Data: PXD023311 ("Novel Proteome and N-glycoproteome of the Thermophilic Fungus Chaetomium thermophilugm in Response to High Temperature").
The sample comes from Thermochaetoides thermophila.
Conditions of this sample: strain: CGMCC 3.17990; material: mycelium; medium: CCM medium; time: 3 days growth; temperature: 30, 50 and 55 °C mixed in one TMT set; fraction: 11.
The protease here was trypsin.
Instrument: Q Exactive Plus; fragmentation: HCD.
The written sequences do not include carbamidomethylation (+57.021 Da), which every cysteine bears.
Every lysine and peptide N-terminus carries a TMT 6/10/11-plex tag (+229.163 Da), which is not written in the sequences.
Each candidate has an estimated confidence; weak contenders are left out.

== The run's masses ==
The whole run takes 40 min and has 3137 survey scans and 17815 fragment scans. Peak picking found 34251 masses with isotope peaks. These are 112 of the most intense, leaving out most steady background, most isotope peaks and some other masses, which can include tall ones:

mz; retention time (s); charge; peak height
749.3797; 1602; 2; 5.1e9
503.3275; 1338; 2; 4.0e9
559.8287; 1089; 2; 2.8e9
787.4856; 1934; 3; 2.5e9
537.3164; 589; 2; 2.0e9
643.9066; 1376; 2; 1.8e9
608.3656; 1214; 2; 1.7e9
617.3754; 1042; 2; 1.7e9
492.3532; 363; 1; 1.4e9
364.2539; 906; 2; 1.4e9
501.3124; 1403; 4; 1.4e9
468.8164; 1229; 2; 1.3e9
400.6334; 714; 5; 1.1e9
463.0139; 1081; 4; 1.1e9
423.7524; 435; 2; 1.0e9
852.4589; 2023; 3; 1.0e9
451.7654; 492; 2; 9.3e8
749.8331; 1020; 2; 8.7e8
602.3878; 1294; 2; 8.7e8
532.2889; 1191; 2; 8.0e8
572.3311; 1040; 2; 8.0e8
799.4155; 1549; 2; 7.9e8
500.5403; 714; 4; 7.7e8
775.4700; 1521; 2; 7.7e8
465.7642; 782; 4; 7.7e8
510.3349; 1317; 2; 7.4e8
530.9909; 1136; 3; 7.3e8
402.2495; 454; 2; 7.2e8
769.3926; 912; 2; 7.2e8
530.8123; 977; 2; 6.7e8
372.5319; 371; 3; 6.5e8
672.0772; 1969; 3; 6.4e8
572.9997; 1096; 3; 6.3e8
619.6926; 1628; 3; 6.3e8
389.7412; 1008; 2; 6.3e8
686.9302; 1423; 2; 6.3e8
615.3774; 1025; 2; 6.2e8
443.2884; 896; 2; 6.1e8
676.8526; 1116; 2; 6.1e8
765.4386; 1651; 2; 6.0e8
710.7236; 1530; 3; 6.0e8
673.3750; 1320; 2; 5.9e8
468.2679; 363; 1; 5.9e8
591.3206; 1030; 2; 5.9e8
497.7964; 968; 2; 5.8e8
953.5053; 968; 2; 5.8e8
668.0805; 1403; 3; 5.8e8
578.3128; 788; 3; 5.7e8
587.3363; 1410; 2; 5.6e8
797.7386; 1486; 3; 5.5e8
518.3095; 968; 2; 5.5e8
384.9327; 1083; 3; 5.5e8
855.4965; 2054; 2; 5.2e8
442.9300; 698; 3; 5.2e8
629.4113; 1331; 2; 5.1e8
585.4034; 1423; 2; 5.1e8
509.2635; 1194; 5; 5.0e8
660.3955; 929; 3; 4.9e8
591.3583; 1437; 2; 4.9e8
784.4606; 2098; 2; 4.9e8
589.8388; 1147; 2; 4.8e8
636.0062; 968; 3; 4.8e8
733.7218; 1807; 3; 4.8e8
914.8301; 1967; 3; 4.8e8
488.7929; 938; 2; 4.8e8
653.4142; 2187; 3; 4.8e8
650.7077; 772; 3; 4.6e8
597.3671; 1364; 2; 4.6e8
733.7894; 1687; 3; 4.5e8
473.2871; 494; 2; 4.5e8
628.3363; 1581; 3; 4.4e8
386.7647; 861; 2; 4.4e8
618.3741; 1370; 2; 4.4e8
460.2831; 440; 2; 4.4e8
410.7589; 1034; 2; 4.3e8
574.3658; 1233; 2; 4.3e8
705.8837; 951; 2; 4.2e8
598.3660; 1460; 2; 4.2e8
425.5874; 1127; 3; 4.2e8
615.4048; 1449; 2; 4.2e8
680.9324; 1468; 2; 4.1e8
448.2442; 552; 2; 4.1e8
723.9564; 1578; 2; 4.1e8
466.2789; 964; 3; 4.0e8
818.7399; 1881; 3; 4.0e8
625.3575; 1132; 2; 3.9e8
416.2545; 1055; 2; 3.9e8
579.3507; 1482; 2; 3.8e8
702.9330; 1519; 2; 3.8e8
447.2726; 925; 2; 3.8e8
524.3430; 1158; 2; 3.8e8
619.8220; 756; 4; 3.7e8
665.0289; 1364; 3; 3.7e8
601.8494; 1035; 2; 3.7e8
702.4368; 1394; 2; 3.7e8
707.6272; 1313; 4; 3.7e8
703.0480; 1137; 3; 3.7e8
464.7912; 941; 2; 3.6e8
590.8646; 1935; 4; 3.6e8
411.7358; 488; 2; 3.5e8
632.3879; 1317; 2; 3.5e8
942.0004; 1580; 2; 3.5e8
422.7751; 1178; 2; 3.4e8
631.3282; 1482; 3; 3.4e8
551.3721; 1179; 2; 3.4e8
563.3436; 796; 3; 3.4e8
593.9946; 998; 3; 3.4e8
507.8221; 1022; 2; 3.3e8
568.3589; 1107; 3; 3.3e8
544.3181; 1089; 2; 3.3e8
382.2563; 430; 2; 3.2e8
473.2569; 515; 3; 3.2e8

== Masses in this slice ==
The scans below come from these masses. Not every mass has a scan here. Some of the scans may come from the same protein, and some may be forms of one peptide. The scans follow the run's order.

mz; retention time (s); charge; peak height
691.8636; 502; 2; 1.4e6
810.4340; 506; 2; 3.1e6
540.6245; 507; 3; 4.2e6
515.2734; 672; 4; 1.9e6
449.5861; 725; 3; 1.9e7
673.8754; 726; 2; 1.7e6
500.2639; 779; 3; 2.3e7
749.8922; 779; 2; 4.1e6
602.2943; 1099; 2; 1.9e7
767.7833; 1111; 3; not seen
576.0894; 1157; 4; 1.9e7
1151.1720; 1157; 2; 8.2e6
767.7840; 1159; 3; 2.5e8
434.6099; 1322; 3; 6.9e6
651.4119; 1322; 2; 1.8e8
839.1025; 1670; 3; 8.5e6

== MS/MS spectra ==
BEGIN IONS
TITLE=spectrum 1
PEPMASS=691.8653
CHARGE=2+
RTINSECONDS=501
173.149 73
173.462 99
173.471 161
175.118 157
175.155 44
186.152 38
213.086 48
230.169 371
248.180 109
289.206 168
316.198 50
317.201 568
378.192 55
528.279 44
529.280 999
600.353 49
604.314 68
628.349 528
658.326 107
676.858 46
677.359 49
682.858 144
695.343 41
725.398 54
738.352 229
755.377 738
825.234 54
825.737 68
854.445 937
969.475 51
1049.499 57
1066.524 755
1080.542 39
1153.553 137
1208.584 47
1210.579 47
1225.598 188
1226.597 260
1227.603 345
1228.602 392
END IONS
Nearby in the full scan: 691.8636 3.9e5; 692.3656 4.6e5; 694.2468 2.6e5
Candidates, best first: {"SPDVPPGSNQR": "almost certain"}
Source protein: laccase (CTHT_0020300, G0S3A5, Chaetomium thermophilum)
Peak annotations: y1 (175.118), y6 (658.326), y7 (755.377), y7²⁺ (378.192), y8 (854.445), y9 (969.475), y10 (1066.524), b1 (317.201), b3 (529.280), b4 (628.349), b5 (725.398), b9 (1080.542), y7-NH3 (738.352), y10-NH3 (1049.499), a1 (289.206), a4 (600.353), prec-H2O²⁺ (682.858), int(PD) (213.086), intact tag (230.169)

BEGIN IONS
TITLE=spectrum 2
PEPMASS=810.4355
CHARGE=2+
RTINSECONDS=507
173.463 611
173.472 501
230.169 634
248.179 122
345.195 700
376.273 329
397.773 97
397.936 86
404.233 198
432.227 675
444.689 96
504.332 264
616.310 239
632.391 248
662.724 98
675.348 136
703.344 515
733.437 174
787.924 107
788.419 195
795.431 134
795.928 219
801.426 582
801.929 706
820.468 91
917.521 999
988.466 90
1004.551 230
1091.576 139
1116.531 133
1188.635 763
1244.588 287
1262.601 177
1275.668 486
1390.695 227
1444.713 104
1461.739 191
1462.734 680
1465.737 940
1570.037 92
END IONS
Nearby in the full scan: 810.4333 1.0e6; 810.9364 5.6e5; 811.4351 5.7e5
Candidates, best first: {"DSPSSPSTQQK": "almost certain"}
Source protein: Putative LAS seventeen-binding protein (CTHT_0044180, G0S914, Chaetomium thermophilum)
Peak annotations: y1 (376.273), y2 (504.332), y3 (632.391), y4 (733.437), y5 (820.468), y6 (917.521), y7 (1004.551), y8 (1091.576), y9 (1188.635), y10 (1275.668), b1 (345.195), b2 (432.227), b4 (616.310), b5 (703.344), b8 (988.466), b9 (1116.531), b10 (1244.588), a2 (404.233), a5 (675.348), prec-H2O²⁺ (801.426), intact tag (230.169), prec-H2O²⁺+i (801.929)

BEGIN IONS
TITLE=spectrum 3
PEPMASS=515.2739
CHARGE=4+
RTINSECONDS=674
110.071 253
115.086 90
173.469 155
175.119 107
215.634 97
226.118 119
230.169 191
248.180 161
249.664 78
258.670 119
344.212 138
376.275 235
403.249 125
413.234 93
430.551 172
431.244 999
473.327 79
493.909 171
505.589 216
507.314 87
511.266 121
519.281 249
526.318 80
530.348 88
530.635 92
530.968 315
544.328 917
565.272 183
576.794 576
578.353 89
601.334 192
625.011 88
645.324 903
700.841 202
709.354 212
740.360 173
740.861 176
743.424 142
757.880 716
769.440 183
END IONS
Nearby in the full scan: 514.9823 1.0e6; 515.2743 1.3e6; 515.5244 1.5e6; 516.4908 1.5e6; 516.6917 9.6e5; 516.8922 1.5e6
Candidates, best first: {"NSIPQHDKDEFNR": "almost certain"}
Source protein: laccase (CTHT_0020300, G0S3A5, Chaetomium thermophilum)
Peak annotations: y1 (175.119), y4 (565.272), y6²⁺ (519.281), y7²⁺ (576.794), y8²⁺ (645.324), y8³⁺ (430.551), y9²⁺ (709.354), y10²⁺ (757.880), y10³⁺ (505.589), b1 (344.212), b2 (431.244), b3 (544.328), b5 (769.440), b7²⁺ (511.266), y9-NH3²⁺ (700.841), b2-H2O (413.234), b3-H2O (526.318), a2 (403.249), int(PQ) (226.118), immonium H (110.071), intact tag (230.169)

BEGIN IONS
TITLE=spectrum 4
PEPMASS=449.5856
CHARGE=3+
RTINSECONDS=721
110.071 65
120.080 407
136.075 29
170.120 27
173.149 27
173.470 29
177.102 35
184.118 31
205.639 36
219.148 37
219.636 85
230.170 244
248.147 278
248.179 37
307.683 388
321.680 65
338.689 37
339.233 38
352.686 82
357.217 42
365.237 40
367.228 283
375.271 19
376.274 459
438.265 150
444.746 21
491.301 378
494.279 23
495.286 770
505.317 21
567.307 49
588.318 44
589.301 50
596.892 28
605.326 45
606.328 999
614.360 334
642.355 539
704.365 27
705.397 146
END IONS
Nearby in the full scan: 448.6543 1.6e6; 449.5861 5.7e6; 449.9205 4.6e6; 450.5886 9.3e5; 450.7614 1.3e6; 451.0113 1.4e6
Candidates, best first: {"HAGFVN(deam)DK": "almost certain"}
Source protein: Putative 60S ribosomal protein (CTHT_0070250, G0SHJ6, Chaetomium thermophilum)
Peak annotations: y1 (376.274), y2 (491.301), y3 (606.328), y4 (705.397), b1 (367.228), b1²⁺ (184.118), b2 (438.265), b2²⁺ (219.636), b3 (495.286), b3²⁺ (248.147), b4 (642.355), b4²⁺ (321.680), y3-H2O (588.318), y3-NH3 (589.301), a1 (339.233), a4 (614.360), immonium H (110.071), immonium F (120.080), intact tag (230.170)

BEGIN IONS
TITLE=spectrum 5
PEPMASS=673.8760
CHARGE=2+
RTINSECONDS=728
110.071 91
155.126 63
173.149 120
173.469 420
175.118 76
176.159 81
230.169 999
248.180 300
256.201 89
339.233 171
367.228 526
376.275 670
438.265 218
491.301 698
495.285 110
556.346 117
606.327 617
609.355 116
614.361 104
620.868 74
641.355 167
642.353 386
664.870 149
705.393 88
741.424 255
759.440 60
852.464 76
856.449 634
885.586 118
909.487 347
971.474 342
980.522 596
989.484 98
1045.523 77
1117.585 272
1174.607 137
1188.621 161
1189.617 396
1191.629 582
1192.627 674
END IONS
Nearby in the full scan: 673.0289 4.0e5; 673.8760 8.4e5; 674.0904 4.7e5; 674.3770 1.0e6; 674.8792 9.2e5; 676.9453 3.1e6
Same neutral mass as scan 4, in a different charge state and at about the same time. Recurring here: that scan's b1, b2, b3, b4, y1, y2, y3 and y4.
Candidates, best first: {"HAGFVN(deam)DK": "almost certain"}
Source protein: Putative 60S ribosomal protein (CTHT_0070250, G0SHJ6, Chaetomium thermophilum)
Peak annotations: y1 (376.275), y2 (491.301), y3 (606.327), y4 (705.393), y5 (852.464), y6 (909.487), y7 (980.522), b1 (367.228), b2 (438.265), b3 (495.285), b4 (642.353), b5 (741.424), b6 (856.449), b7 (971.474), a1 (339.233), a4 (614.361), prec-H2O²⁺ (664.870), immonium H (110.071), intact tag (230.169)

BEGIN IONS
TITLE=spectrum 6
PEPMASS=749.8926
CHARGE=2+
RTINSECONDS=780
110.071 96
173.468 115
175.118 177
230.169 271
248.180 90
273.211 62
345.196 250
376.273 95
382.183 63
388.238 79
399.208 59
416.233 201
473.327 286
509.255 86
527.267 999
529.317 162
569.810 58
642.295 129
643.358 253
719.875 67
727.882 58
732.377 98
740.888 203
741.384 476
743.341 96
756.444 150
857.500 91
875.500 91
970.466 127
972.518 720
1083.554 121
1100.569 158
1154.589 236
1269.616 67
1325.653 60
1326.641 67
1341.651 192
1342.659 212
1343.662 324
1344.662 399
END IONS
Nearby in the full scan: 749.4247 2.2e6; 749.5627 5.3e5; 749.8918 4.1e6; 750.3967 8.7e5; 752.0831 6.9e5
Candidates, best first: {"DALNLTN(deam)QHSR": "almost certain"}
Source protein: Putative 60S ribosomal protein (CTHT_0070250, G0SHJ6, Chaetomium thermophilum)
Peak annotations: y1 (175.118), y3 (399.208), y4 (527.267), y5 (642.295), y6 (743.341), y8 (970.466), y9 (1083.554), y10 (1154.589), b1 (345.196), b2 (416.233), b3 (529.317), b4 (643.358), b5 (756.444), b7 (972.518), b8 (1100.569), y3-NH3 (382.183), y4-H2O (509.255), a2 (388.238), prec-H2O²⁺ (740.888), prec-NH3²⁺ (741.384), immonium H (110.071), intact tag (230.169)

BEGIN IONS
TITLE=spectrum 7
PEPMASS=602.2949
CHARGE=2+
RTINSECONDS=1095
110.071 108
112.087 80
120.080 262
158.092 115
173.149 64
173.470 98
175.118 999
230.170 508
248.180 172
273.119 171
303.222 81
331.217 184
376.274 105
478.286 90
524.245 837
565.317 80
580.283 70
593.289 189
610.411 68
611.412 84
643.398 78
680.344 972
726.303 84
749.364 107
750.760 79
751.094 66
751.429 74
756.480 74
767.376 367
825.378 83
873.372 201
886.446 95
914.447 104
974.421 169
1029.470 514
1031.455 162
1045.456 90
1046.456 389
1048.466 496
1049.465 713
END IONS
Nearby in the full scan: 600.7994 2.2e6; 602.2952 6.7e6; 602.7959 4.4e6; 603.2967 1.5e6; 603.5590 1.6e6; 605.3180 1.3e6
Candidates, best first: {"TFSDSFDR": "almost certain"}
Source protein: Putative LAS seventeen-binding protein (CTHT_0044180, G0S914, Chaetomium thermophilum)
Peak annotations: y1 (175.118), y4 (524.245), y6 (726.303), y7 (873.372), b1 (331.217), b2 (478.286), b3 (565.317), b4 (680.344), b5 (767.376), b6 (914.447), b7 (1029.470), y1-NH3 (158.092), y2-NH3 (273.119), b5-H2O (749.364), a1 (303.222), a6 (886.446), prec-H2O²⁺ (593.289), immonium R-NH3 (112.087), immonium F (120.080), intact tag (230.170)

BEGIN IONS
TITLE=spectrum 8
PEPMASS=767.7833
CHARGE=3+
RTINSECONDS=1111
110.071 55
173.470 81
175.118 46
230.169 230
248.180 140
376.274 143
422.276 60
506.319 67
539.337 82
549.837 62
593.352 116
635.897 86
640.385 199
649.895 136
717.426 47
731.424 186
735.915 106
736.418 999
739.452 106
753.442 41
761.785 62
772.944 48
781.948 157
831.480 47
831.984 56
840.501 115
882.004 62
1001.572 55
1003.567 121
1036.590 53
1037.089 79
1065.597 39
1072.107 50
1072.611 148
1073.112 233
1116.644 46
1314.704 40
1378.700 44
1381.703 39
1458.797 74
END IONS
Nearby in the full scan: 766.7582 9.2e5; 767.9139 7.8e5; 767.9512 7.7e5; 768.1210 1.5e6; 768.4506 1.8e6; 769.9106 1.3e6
Candidates, best first: {"AANKPASSLYTVTYK": "almost certain"}
Source protein: Putative 60S ribosomal protein (CTHT_0070250, G0SHJ6, Chaetomium thermophilum)
Peak annotations: y1 (376.274), y2 (539.337), y3 (640.385), y4 (739.452), y5 (840.501), y6 (1003.567), y7 (1116.644), y11 (1458.797), b4²⁺ (422.276), b6²⁺ (506.319), b7²⁺ (549.837), b8²⁺ (593.352), b9²⁺ (649.895), b10²⁺ (731.424), b11²⁺ (781.948), b12²⁺ (831.480), b13²⁺ (882.004), b11-H2O²⁺ (772.944), prec-H2O³⁺ (761.785), intact tag (230.169), b12²⁺+i (831.984)

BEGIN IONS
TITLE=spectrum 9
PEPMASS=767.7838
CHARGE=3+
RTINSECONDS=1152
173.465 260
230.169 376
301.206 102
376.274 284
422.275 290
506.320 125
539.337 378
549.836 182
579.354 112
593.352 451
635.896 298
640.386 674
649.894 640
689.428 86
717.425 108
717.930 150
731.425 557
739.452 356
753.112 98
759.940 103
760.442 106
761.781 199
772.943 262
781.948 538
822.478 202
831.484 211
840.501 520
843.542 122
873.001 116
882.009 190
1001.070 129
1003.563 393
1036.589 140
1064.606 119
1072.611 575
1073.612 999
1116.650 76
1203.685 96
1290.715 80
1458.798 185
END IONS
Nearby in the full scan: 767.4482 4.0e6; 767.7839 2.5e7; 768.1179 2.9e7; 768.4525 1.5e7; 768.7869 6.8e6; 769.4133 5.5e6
The same precursor as scan 8. Recurring here: scan 8's y1, y2, y3, y4, y5, y6, y7 and y11.
Candidates, best first: {"AANKPASSLYTVTYK": "almost certain"}
Source protein: Putative 60S ribosomal protein (CTHT_0070250, G0SHJ6, Chaetomium thermophilum)
Peak annotations: y1 (376.274), y2 (539.337), y3 (640.386), y4 (739.452), y5 (840.501), y6 (1003.563), y7 (1116.650), y8 (1203.685), y9 (1290.715), y11 (1458.798), y14²⁺ (1001.070), b1 (301.206), b4 (843.542), b4²⁺ (422.275), b6²⁺ (506.320), b7²⁺ (549.836), b8²⁺ (593.352), b9²⁺ (649.894), b10²⁺ (731.425), b11²⁺ (781.948), b12²⁺ (831.484), b13²⁺ (882.009), b11-H2O²⁺ (772.943), b13-H2O²⁺ (873.001), prec-H2O³⁺ (761.781), intact tag (230.169)

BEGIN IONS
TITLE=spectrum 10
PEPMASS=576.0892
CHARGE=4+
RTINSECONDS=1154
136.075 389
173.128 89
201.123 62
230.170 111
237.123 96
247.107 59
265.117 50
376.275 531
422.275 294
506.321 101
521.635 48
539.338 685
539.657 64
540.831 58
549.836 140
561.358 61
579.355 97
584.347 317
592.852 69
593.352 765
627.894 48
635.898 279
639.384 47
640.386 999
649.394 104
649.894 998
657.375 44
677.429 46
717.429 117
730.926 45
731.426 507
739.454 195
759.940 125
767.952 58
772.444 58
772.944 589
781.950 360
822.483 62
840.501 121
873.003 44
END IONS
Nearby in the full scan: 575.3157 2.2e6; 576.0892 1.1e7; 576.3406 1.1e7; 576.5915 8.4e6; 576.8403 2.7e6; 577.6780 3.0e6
Same neutral mass as scan 8, in a different charge state. The peaks in common include scan 8's b9²⁺, b10²⁺, b11²⁺, y1, y2, y3, y4 and y5.
Candidates, best first: {"AANKPASSLYTVTYK": "almost certain"}
Source protein: Putative 60S ribosomal protein (CTHT_0070250, G0SHJ6, Chaetomium thermophilum)
Peak annotations: y1 (376.275), y2 (539.338), y3 (640.386), y4 (739.454), y5 (840.501), b4²⁺ (422.275), b6²⁺ (506.321), b7²⁺ (549.836), b8²⁺ (593.352), b9²⁺ (649.894), b10²⁺ (731.426), b11²⁺ (781.950), y5-H2O (822.483), b7-H2O²⁺ (540.831), b8-H2O²⁺ (584.347), b11-H2O²⁺ (772.944), b13-H2O²⁺ (873.003), int(SL-CO) (173.128), int(SL) (201.123), int(YT-CO) (237.123), int(YT-H2O) (247.107), int(YT) (265.117), immonium Y (136.075), intact tag (230.170)

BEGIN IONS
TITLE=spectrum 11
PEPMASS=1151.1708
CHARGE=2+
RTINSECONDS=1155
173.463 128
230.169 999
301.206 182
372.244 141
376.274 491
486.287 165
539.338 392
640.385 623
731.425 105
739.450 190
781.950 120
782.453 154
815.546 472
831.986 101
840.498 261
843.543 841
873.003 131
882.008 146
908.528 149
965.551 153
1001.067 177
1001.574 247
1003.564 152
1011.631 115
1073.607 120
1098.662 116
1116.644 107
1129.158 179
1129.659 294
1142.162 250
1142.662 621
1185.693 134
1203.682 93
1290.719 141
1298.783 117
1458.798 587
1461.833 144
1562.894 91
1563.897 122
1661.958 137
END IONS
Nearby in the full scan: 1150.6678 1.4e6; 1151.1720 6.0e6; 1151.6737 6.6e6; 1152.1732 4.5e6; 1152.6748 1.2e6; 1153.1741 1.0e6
The same neutral mass as scan 10, in a different charge state and at about the same time. The peaks in common include scan 10's b10²⁺, b11²⁺, y1, y2, y3, y4 and y5.
Candidates, best first: {"AANKPASSLYTVTYK": "almost certain"}
Source protein: Putative 60S ribosomal protein (CTHT_0070250, G0SHJ6, Chaetomium thermophilum)
Peak annotations: y1 (376.274), y2 (539.338), y3 (640.385), y4 (739.450), y5 (840.498), y6 (1003.564), y7 (1116.644), y8 (1203.682), y9 (1290.719), y11 (1458.798), y12²⁺ (908.528), y13²⁺ (965.551), y14²⁺ (1001.067), b1 (301.206), b2 (372.244), b3 (486.287), b4 (843.543), b6 (1011.631), b7 (1098.662), b8 (1185.693), b9 (1298.783), b10 (1461.833), b10²⁺ (731.425), b11 (1562.894), b11²⁺ (781.950), b12 (1661.958), b13²⁺ (882.008), b13-H2O²⁺ (873.003), a4 (815.546), prec-H2O²⁺ (1142.162), prec-NH3²⁺ (1142.662), intact tag (230.169), b11²⁺+i (782.453), y14²⁺+i (1001.574), b11+i (1563.897)

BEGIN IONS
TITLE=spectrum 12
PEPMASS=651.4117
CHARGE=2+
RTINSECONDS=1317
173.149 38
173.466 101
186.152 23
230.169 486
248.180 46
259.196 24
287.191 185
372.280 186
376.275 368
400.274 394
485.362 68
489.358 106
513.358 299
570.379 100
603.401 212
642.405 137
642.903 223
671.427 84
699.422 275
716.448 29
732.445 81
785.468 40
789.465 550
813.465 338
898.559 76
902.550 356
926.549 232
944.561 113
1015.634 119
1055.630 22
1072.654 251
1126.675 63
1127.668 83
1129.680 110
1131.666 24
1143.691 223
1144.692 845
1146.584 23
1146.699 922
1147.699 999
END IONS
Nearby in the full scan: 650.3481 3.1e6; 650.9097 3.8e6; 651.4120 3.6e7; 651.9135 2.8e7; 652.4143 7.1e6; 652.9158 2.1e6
Candidates, best first: {"GLLGENIK": "almost certain"}
Source protein: NADH dehydrogenase [ubiquinone] 1 alpha subcomplex subunit 13 (CTHT_0049240, G0SB83, Chaetomium thermophilum)
Peak annotations: y1 (376.275), y2 (489.358), y3 (603.401), y4 (732.445), y5 (789.465), y6 (902.550), y7 (1015.634), b1 (287.191), b2 (400.274), b3 (513.358), b4 (570.379), b5 (699.422), b6 (813.465), b7 (926.549), a1 (259.196), a2 (372.280), a3 (485.362), a5 (671.427), a6 (785.468), a7 (898.559), prec-H2O²⁺ (642.405), prec-NH3²⁺ (642.903), intact tag (230.169)

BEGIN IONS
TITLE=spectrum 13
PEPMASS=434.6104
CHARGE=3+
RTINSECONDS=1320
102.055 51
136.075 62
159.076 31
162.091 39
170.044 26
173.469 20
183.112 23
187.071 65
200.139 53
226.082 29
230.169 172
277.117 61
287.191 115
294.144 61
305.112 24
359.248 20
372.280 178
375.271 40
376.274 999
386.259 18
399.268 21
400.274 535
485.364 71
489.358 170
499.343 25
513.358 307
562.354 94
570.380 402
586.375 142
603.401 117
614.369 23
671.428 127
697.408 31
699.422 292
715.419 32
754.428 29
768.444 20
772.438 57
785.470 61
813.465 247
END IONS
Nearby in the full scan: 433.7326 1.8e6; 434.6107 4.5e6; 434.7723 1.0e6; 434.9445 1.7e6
Same neutral mass as scan 12, at another charge and at about the same time. Recurring here: that scan's b2, b3, b4, b5, b6, y1, y2 and y3.
Candidates, best first: {"GLLGENIK": "almost certain"}
Source protein: NADH dehydrogenase [ubiquinone] 1 alpha subcomplex subunit 13 (CTHT_0049240, G0SB83, Chaetomium thermophilum)
Peak annotations: y1 (376.274), y2 (489.358), y3 (603.401), b1 (287.191), b2 (400.274), b3 (513.358), b4 (570.380), b5 (699.422), b6 (813.465), y1-NH3 (359.248), y3-NH3 (586.375), y4-NH3 (715.419), y5-NH3 (772.438), a2 (372.280), a3 (485.364), a5 (671.428), a6 (785.470), int(GE-CO) (159.076), int(GE) (187.071), immonium E (102.055), intact tag (230.169)

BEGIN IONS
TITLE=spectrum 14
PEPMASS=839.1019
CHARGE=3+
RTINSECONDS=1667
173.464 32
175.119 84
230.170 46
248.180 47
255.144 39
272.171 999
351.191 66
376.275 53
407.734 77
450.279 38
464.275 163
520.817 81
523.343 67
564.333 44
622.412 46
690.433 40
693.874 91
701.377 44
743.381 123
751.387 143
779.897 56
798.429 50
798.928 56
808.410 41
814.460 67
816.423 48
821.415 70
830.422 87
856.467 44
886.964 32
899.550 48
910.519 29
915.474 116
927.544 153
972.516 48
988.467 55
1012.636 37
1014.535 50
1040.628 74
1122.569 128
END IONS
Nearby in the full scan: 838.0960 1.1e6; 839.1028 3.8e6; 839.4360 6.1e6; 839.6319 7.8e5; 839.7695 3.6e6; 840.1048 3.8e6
Candidates, best first: {"RGEELLISGSDDGTIGIWDPR": "almost certain"}
Source protein: Anaphase-promoting complex subunit 4-like WD40 domain-containing protein (CTHT_0047230, G0S9U7, Chaetomium thermophilum)
Peak annotations: y1 (175.119), y2 (272.171), y6 (743.381), y7 (856.467), y9 (1014.535), b4 (701.377), b4²⁺ (351.191), b5 (814.460), b5²⁺ (407.734), b6 (927.544), b6²⁺ (464.275), b7 (1040.628), b7²⁺ (520.817), b8²⁺ (564.333), b11²⁺ (693.874), b12²⁺ (751.387), b13²⁺ (779.897), b14²⁺ (830.422), b15²⁺ (886.964), b16²⁺ (915.474), b19²⁺ (1122.569), y2-NH3 (255.144), b6-NH3 (910.519), b14-H2O²⁺ (821.415), a6 (899.550), a7 (1012.636), intact tag (230.170)

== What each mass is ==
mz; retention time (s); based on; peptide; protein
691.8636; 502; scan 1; SPDVPPGSNQR; laccase (G0S3A5)
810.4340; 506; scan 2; DSPSSPSTQQK; Putative LAS seventeen-binding protein (G0S914)
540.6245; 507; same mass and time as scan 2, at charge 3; DSPSSPSTQQK; Putative LAS seventeen-binding protein (G0S914)
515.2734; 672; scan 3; NSIPQHDKDEFNR; laccase (G0S3A5)
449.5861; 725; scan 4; HAGFVN(deam)DK; Putative 60S ribosomal protein (G0SHJ6)
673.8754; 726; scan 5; HAGFVN(deam)DK; Putative 60S ribosomal protein (G0SHJ6)
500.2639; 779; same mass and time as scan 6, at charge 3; DALNLTN(deam)QHSR; Putative 60S ribosomal protein (G0SHJ6)
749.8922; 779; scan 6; DALNLTN(deam)QHSR; Putative 60S ribosomal protein (G0SHJ6)
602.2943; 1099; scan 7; TFSDSFDR; Putative LAS seventeen-binding protein (G0S914)
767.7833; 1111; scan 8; AANKPASSLYTVTYK; Putative 60S ribosomal protein (G0SHJ6)
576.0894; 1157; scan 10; AANKPASSLYTVTYK; Putative 60S ribosomal protein (G0SHJ6)
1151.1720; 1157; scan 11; AANKPASSLYTVTYK; Putative 60S ribosomal protein (G0SHJ6)
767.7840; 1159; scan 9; AANKPASSLYTVTYK; Putative 60S ribosomal protein (G0SHJ6)
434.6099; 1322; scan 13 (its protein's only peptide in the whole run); GLLGENIK; NADH dehydrogenase [ubiquinone] 1 alpha subcomplex subunit 13 (G0SB83) (rests on one peptide)
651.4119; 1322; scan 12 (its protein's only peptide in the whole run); GLLGENIK; NADH dehydrogenase [ubiquinone] 1 alpha subcomplex subunit 13 (G0SB83) (rests on one peptide)
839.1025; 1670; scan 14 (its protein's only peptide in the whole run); RGEELLISGSDDGTIGIWDPR; Anaphase-promoting complex subunit 4-like WD40 domain-containing protein (G0S9U7) (rests on one peptide)

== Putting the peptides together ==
- Scans 1 and 3: 2 peptides of laccase (CTHT_0020300, G0S3A5, Chaetomium thermophilum). These scans cover residues 481-491 and 561-573 of its 607 residues.
- Scans 2 and 7: 2 peptides of Putative LAS seventeen-binding protein (CTHT_0044180, G0S914, Chaetomium thermophilum). These scans cover residues 303-310 and 320-330 of its 410 residues.
- Scans 4, 5, 6, 8, 9, 10 and 11: 3 peptides of Putative 60S ribosomal protein (CTHT_0070250, G0SHJ6, Chaetomium thermophilum). These scans cover residues 31-41, 43-50 and 70-84 of its 147 residues.